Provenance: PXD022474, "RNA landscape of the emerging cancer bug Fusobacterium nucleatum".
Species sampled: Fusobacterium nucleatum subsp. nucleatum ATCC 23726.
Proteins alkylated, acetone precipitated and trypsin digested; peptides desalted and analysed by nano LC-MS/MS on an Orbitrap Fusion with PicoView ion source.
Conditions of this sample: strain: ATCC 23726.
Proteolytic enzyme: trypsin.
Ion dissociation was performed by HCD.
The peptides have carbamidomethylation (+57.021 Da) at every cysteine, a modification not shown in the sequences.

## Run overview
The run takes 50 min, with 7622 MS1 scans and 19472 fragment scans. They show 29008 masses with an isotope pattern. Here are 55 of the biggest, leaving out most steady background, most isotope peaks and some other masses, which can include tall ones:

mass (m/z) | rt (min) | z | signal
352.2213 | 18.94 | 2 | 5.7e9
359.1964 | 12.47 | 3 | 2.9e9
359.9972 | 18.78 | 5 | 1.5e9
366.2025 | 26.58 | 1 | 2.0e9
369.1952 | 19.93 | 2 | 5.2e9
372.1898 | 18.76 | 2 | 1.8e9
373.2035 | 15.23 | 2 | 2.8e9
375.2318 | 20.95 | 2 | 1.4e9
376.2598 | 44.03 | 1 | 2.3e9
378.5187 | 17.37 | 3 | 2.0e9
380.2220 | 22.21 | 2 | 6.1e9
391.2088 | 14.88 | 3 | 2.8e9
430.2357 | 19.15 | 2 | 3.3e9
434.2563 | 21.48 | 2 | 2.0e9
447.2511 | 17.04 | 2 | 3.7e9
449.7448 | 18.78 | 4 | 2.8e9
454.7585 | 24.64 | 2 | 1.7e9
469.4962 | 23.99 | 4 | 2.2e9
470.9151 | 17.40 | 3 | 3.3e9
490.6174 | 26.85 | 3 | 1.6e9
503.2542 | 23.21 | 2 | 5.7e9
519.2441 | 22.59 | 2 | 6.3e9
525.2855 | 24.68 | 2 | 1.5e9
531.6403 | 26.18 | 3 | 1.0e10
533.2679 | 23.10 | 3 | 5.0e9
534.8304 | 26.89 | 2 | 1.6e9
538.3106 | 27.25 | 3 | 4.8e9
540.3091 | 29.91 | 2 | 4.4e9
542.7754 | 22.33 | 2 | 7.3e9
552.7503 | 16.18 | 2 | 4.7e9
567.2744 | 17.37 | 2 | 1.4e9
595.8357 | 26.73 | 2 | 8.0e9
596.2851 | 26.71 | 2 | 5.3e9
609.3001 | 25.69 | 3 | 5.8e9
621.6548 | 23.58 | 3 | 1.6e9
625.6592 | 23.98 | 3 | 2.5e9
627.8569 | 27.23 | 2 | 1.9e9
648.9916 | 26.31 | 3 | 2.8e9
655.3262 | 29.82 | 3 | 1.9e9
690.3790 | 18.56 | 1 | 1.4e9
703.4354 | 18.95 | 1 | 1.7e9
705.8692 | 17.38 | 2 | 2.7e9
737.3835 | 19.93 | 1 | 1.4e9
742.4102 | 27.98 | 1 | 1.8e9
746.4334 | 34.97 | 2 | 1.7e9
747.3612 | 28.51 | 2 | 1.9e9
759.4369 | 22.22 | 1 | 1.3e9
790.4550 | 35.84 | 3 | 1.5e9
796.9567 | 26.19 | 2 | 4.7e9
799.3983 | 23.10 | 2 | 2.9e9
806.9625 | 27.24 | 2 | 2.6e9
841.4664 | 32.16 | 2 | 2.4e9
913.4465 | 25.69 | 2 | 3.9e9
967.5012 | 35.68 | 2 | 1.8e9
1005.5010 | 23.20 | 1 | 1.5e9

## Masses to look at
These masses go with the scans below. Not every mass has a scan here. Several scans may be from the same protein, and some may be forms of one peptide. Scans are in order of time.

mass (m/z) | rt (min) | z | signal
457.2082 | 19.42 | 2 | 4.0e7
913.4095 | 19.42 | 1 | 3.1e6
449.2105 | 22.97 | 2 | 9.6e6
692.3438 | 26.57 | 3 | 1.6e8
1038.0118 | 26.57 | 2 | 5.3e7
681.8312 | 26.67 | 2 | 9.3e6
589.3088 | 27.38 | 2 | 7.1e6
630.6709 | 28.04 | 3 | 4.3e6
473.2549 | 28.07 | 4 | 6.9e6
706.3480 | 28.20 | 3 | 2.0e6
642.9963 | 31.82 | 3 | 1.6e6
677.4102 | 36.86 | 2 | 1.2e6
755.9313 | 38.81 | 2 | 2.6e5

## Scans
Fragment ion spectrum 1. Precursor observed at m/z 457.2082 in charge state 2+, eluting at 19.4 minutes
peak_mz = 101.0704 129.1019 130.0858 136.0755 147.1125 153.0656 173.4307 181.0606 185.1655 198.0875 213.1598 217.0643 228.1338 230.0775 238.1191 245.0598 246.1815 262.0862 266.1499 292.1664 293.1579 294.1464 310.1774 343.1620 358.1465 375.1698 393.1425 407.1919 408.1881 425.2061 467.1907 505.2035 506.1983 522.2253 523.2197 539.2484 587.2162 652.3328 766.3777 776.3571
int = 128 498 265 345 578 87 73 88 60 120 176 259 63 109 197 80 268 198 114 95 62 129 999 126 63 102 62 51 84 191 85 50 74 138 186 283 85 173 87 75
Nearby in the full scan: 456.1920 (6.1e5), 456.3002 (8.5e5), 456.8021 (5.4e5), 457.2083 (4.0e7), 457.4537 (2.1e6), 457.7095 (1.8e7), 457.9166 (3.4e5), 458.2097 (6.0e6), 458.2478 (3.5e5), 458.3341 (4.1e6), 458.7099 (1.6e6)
Candidate peptides: {"M[Oxidation]NLNDYK": 0.99}
Source protein: Electron transfer flavoprotein FAD-binding domain protein (etfA, D5RDU7)
Peak assignments: y2 = 310.1774, y1 = 147.1125, y1-H2O = 129.1019, immonium Y = 136.0755, y4 = 539.2484, y1-NH3 = 130.0858, b2 = 262.0862, y3 = 425.2061, y5 = 652.3328, y4-NH3 = 522.2253, int LND = 343.1620, b2-CH4SO = 198.0875, int ND = 230.0775, b3 = 375.1698, y2-H2O = 292.1664, y6 = 766.3777, b5-NH3 = 587.2162, b2-NH3 = 245.0598, b3-NH3 = 358.1465, int NL = 228.1338, int NDY = 393.1425, y3-H2O = 407.1919

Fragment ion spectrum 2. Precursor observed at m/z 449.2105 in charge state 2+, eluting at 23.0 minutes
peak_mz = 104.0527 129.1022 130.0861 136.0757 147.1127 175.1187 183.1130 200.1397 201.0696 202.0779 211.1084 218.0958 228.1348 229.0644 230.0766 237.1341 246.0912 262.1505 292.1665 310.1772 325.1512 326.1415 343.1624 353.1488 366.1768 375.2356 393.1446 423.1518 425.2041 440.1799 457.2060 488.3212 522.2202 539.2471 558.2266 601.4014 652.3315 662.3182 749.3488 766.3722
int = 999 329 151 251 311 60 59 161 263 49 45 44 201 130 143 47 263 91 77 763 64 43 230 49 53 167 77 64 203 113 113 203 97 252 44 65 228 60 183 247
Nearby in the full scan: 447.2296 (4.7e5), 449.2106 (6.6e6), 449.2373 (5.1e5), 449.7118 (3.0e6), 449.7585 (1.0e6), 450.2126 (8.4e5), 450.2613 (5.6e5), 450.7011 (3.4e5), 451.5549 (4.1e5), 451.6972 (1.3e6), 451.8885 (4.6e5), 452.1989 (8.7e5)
Relative to scan 1, the neutral mass is about 16.00 Da lighter. The peaks in common include scan 1's y1, y2, y3, y4, y5 and y6. Moved by the same mass: scan 1's b2 to 246.0912.
Candidate peptides: {"MNLNDYK": 0.99}
Source protein: Electron transfer flavoprotein FAD-binding domain protein (etfA, D5RDU7)
Peak assignments: immonium M = 104.0527, y2 = 310.1772, y1-H2O = 129.1022, y1 = 147.1127, b2 = 246.0912, y4 = 539.2471, immonium Y = 136.0757, y6 = 766.3722, int LND = 343.1624, y5 = 652.3315, y3 = 425.2041, int NL = 228.1348, y6-NH3 = 749.3488, int NL-CO = 200.1397, y1-NH3 = 130.0861, int ND = 230.0766, b2-NH3 = 229.0644, int NLND = 457.2060, y4-NH3 = 522.2202, y2-H2O = 292.1665, int NDY = 393.1446, a2 = 218.0958

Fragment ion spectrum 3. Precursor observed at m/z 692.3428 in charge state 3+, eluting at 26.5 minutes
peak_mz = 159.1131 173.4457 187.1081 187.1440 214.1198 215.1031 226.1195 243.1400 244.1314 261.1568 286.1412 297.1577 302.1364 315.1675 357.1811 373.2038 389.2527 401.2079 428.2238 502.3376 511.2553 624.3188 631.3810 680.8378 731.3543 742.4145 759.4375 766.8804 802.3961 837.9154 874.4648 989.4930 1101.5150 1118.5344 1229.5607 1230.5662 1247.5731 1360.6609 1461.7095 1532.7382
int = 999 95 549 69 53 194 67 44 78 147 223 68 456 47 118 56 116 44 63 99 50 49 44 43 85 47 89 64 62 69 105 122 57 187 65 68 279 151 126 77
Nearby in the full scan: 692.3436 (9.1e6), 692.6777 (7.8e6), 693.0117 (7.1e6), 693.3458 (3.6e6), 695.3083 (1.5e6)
Candidate peptides: {"SVDVAAATLEEDDQELKNK": 0.99}
Source protein: Electron transfer flavoprotein FAD-binding domain protein (etfA, D5RDU7)
Peak assignments: a2 = 159.1131, b2 = 187.1081, b3 = 302.1364, y10 = 1247.5731, int DVA = 286.1412, int VD = 215.1031, y9 = 1118.5344, y11 = 1360.6609, y2 = 261.1568, y12 = 1461.7095, y8 = 989.4930, y3 = 389.2527, y7 = 874.4648, y4 = 502.3376, y6 = 759.4375, y12++ = 731.3543, y2-NH3 = 244.1314, y13 = 1532.7382, y15++ = 837.9154, y10-NH3 = 1230.5662, y10-H2O = 1229.5607, y13++ = 766.8804, y14++ = 802.3961, y9-NH3 = 1101.5150, int AAA = 214.1198, int AAAT = 315.1675, y6-NH3 = 742.4145, y5 = 631.3810, b4 = 401.2079, y11++ = 680.8378

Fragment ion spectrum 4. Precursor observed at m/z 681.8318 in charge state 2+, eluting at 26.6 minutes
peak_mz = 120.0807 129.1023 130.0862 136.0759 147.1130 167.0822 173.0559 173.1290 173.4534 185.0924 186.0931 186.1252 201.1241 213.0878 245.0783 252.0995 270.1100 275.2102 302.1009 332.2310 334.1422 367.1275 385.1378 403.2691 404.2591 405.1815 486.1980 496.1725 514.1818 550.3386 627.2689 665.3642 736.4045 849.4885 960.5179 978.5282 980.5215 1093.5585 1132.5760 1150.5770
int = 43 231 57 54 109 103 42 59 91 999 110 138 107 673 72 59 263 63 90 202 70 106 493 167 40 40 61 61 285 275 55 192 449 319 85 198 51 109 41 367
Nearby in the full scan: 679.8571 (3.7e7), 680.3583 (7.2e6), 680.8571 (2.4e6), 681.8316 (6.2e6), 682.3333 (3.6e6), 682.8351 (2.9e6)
Candidate peptides: {"[Delta:H(2)C(2)]-DAGDELADFAGKK": 0.85}
Source protein: Electron transfer flavoprotein FAD-binding domain protein (etfA, D5RDU7)
Peak assignments: a2 = 185.0924, b2 = 213.0878, b4 = 385.1378, y7 = 736.4045, y11 = 1150.5770, y8 = 849.4885, b5 = 514.1818, y5 = 550.3386, b3 = 270.1100, y1-H2O = 129.1023, y3 = 332.2310, y9 = 978.5282, y6 = 665.3642, y4 = 403.2691, int GK = 186.1252, y10 = 1093.5585, y1 = 147.1130, b4-H2O = 367.1275, int GDE = 302.1009, y9-H2O = 960.5179, int DE = 245.0783, int ADF = 334.1422, y2 = 275.2102, b5-H2O = 496.1725, b3-H2O = 252.0995, y1-NH3 = 130.0862, b6 = 627.2689, immonium F = 120.0807, int GD = 173.0559, y11-H2O = 1132.5760, int ADFA = 405.1815

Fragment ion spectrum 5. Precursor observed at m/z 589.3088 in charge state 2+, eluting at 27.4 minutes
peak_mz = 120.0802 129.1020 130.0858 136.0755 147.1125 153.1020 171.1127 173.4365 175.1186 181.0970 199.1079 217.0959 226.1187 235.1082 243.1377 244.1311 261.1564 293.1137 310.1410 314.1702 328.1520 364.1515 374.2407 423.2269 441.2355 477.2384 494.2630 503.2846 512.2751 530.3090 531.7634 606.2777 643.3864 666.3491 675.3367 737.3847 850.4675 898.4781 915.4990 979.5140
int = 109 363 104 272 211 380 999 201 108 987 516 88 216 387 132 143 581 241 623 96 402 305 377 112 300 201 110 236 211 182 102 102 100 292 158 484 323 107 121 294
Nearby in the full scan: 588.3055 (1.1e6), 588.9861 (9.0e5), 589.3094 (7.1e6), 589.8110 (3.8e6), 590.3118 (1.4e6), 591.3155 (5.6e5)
Candidate peptides: {"[Delta:H(2)C(2)]-ATELAYEINK": 0.90}
Source protein: Electron transfer flavoprotein FAD-binding domain protein (etfA, D5RDU7)
Peak assignments: a2 = 171.1127, b2-H2O = 181.0970, b3-H2O = 310.1410, y2 = 261.1564, b2 = 199.1079, y6 = 737.3847, b3 = 328.1520, int AY = 235.1082, y3 = 374.2407, y1-H2O = 129.1020, y7 = 850.4675, int AYE = 364.1515, b4 = 441.2355, y8 = 979.5140, y5 = 666.3491, immonium Y = 136.0755, int YE = 293.1137, y4 = 503.2846, b5 = 512.2751, y1 = 147.1125, int ELAY = 477.2384, b6 = 675.3367, y2-NH3 = 244.1311, b4-H2O = 423.2269, b5-H2O = 494.2630, y1-NH3 = 130.0858, int ELA = 314.1702

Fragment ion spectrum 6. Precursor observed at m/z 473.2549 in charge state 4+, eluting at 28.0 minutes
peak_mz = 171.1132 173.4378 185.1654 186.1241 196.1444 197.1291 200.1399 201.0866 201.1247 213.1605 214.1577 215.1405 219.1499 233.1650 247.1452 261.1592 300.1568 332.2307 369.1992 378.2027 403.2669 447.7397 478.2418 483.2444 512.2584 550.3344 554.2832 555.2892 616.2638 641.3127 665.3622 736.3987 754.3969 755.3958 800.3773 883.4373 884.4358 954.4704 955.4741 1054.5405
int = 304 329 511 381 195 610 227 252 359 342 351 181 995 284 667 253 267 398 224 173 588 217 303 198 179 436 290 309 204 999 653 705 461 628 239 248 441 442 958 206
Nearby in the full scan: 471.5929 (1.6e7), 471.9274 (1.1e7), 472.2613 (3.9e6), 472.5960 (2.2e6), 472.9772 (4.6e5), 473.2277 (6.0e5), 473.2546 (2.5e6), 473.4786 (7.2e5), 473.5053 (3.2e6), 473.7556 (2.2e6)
Relative to scan 4, the neutral mass is about 527.34 Da heavier. Recurring here: that scan's y3, y4, y5, y6 and y7.
Candidate peptides: {"QIALKDAGDELADFAGKK": 0.90}
Source protein: Electron transfer flavoprotein FAD-binding domain protein (etfA, D5RDU7)
Peak assignments: y7 = 736.3987, y6 = 665.3622, y4 = 403.2669, y5 = 550.3344, y3 = 332.2307, a2 = 214.1577, int LAD = 300.1568, b9-H2O++ = 447.7397, b10-H2O++ = 512.2584

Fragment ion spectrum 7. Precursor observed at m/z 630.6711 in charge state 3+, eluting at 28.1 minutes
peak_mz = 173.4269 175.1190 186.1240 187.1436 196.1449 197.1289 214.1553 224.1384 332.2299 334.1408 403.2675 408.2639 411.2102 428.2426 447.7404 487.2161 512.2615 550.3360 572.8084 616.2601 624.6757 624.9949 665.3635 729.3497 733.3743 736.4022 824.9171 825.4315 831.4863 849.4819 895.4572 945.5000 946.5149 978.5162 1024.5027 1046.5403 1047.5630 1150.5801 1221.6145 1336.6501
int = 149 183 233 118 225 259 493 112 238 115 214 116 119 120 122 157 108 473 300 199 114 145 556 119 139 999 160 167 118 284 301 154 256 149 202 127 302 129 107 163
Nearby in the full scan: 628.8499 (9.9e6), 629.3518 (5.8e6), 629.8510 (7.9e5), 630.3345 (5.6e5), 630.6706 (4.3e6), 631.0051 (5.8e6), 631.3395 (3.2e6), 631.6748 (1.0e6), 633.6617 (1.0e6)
The same neutral mass as scan 6, in a different charge state and at about the same time. Shared peaks include scan 6's y3, y4, y5, y6 and y7.
Candidate peptides: {"QIALKDAGDELADFAGKK": 0.99}
Source protein: Electron transfer flavoprotein FAD-binding domain protein (etfA, D5RDU7)
Peak assignments: y7 = 736.4022, y6 = 665.3635, a2 = 214.1553, y5 = 550.3360, b9-NH3 = 895.4572, y8 = 849.4819, y3 = 332.2299, int GK = 186.1240, y4 = 403.2675, b10-NH3 = 1024.5027, y13 = 1336.6501, parent++ = 945.5000, y9 = 978.5162, parent-NH3+++ = 624.9949, y11 = 1150.5801, b9-H2O++ = 447.7404, b4-H2O = 408.2639, int ADF = 334.1408, parent-H2O+++ = 624.6757, b2-H2O = 224.1384, b10-H2O++ = 512.2615, y12 = 1221.6145

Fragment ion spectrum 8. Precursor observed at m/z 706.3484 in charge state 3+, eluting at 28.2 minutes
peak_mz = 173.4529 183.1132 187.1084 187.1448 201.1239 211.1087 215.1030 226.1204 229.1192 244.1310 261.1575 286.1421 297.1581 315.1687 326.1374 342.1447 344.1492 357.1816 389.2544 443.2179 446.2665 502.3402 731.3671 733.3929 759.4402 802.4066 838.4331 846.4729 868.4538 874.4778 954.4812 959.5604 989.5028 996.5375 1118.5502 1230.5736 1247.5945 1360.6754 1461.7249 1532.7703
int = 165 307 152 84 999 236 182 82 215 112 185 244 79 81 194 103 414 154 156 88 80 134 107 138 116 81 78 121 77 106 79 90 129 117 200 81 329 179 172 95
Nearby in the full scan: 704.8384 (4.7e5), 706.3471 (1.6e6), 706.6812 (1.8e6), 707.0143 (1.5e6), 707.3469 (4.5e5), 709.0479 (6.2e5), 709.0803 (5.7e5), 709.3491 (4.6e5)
Against scan 3, the neutral mass is about 42.02 Da heavier. Shared peaks include that scan's y8, y9, y10, y11, y12, y12++, y13 and y14++. Shifted by that mass: scan 3's b2 to 229.1192, b3 to 344.1492, b4 to 443.2179.
Candidate peptides: {"[Acetyl]-SVDVAAATLEEDDQELKNK": 0.85}
Source protein: Electron transfer flavoprotein FAD-binding domain protein (etfA, D5RDU7)
Peak assignments: a2 = 201.1239, b3 = 344.1492, y10 = 1247.5945, int DVA = 286.1421, b2-H2O = 211.1087, b2 = 229.1192, y9 = 1118.5502, b3-H2O = 326.1374, y2 = 261.1575, int VD = 215.1030, y11 = 1360.6754, y12 = 1461.7249, y3 = 389.2544, int DVAA = 357.1816, int VD-CO = 187.1084, y4 = 502.3402, y8 = 989.5028, y6 = 759.4402, y2-NH3 = 244.1310, y12++ = 731.3671, y7 = 874.4778, y13 = 1532.7703, b4 = 443.2179, int AAAT = 315.1687, y10-NH3 = 1230.5736, y14++ = 802.4066

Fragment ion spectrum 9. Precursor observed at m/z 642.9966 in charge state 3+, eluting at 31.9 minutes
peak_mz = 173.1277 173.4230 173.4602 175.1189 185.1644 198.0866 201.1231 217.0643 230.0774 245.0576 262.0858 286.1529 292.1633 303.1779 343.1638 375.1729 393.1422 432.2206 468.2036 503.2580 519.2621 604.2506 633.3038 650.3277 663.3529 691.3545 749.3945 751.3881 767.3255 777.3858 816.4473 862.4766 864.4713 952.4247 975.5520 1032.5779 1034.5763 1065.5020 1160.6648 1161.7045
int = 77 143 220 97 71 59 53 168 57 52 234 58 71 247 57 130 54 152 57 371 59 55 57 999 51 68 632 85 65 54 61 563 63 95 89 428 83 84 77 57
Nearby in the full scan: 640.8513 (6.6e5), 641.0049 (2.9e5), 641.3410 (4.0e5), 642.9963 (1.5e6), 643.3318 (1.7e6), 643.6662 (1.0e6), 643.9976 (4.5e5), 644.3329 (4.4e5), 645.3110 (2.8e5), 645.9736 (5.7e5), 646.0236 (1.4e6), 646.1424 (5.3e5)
Against scan 1, this peptide measures about 1013.57 Da heavier. Recurring here: scan 1's b2 and b3. Shifted by that mass: scan 1's y1 to 1160.6648 (y10 here).
Candidate peptides: {"M[Oxidation]NLNDYKGILVFAEQR": 0.99}
Source protein: Electron transfer flavoprotein FAD-binding domain protein (etfA, D5RDU7)
Peak assignments: y5 = 650.3277, y6 = 749.3945, y7 = 862.4766, y9 = 1032.5779, y4 = 503.2580, y2 = 303.1779, b2 = 262.0858, y3 = 432.2206, b3 = 375.1729, y1 = 175.1189, b8 = 952.4247, y8 = 975.5520, b9 = 1065.5020, y10 = 1160.6648, int YK = 292.1633, b2-CH4SO = 198.0866, y2-NH3 = 286.1529, int LND = 343.1638, b8-NH3++ = 468.2036, int ND = 230.0774, y5-NH3 = 633.3038, int NDY = 393.1422, b2-NH3 = 245.0576

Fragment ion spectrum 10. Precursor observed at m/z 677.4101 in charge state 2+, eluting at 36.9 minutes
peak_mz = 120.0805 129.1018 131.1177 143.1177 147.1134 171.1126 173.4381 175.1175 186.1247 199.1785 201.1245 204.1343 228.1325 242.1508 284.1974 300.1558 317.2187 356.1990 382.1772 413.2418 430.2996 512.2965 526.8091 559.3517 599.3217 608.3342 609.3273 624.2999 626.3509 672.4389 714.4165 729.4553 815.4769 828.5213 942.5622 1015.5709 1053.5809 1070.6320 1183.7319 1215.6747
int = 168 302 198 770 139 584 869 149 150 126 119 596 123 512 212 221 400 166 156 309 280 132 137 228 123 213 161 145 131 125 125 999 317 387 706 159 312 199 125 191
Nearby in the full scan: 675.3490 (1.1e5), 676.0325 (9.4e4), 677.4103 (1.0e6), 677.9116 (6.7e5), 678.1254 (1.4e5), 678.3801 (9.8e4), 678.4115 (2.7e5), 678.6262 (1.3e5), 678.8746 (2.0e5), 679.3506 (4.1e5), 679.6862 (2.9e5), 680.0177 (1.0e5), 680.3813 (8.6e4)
Candidate peptides: {"GILQNVGLELLGK": 0.99}
Source protein: Electron transfer flavoprotein FAD-binding domain protein (etfA, D5RDU7)
Peak assignments: y7 = 729.4553, a2 = 143.1177, y9 = 942.5622, y2 = 204.1343, b2 = 171.1126, int LQ = 242.1508, y3 = 317.2187, y8 = 828.5213, y10-NH3 = 1053.5809, int GLEL = 413.2418, y1-H2O = 129.1018, y4 = 430.2996, y5 = 559.3517, int GLE = 300.1558, b6-NH3 = 608.3342, b3 = 284.1974, y10 = 1070.6320, y2-H2O = 186.1247, y1 = 147.1134, y10-H2O++ = 526.8091, y6 = 672.4389

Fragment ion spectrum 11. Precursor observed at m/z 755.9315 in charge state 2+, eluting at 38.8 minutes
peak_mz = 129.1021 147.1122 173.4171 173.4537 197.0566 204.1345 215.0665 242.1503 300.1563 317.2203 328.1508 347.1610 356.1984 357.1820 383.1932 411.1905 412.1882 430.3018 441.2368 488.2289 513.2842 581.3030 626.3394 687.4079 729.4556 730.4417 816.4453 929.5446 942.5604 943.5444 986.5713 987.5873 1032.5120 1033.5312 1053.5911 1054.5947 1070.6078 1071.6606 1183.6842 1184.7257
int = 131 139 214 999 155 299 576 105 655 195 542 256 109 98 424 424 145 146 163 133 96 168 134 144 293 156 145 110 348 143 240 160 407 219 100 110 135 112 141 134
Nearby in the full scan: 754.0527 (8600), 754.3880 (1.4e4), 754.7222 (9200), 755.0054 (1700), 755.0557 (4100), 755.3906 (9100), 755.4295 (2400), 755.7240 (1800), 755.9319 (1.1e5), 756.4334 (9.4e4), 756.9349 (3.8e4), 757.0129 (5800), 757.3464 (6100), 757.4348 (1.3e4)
Relative to scan 10, this peptide measures about 157.04 Da heavier. Shared peaks include scan 10's y1, y2, y3, y4, y7, y9 and y10. Moved by the same mass: scan 10's b2 to 328.1508 (b3 here), b3 to 441.2368 (b4 here).
Candidate peptides: {"[Acetyl]-DGILQNVGLELLGK": 0.85}
Source protein: Electron transfer flavoprotein FAD-binding domain protein (etfA, D5RDU7)
Peak assignments: a3 = 300.1563, b2 = 215.0665, b3 = 328.1508, y9 = 942.5604, y2 = 204.1345, y7 = 729.4556, y3 = 317.2203, b4 = 441.2368, b2-H2O = 197.0566, y4 = 430.3018, y11 = 1183.6842, y1 = 147.1122, y10 = 1070.6078, y1-H2O = 129.1021, y10-NH3 M+1 = 1054.5947, int LQ = 242.1503, y10-NH3 = 1053.5911

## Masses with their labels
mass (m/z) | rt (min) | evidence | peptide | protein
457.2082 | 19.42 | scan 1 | M[Oxidation]NLNDYK | etfA
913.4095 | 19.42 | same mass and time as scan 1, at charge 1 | M[Oxidation]NLNDYK | etfA
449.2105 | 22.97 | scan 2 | MNLNDYK | etfA
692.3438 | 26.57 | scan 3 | SVDVAAATLEEDDQELKNK | etfA
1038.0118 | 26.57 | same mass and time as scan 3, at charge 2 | SVDVAAATLEEDDQELKNK | etfA
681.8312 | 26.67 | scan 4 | [Delta:H(2)C(2)]-DAGDELADFAGKK | etfA
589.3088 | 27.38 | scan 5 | [Delta:H(2)C(2)]-ATELAYEINK | etfA
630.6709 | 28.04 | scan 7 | QIALKDAGDELADFAGKK | etfA
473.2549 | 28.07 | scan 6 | QIALKDAGDELADFAGKK | etfA
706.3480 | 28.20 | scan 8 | [Acetyl]-SVDVAAATLEEDDQELKNK | etfA
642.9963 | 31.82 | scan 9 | M[Oxidation]NLNDYKGILVFAEQR | etfA
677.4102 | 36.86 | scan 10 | GILQNVGLELLGK | etfA
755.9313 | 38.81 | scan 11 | [Acetyl]-DGILQNVGLELLGK | etfA

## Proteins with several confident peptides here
- Scans 1, 2, 3, 4, 5, 6, 7, 8, 9, 10 and 11: 8 peptides of Electron transfer flavoprotein FAD-binding domain protein (etfA, D5RDU7). These scans cover residues 1-58 and 64-82 of its 391 residues.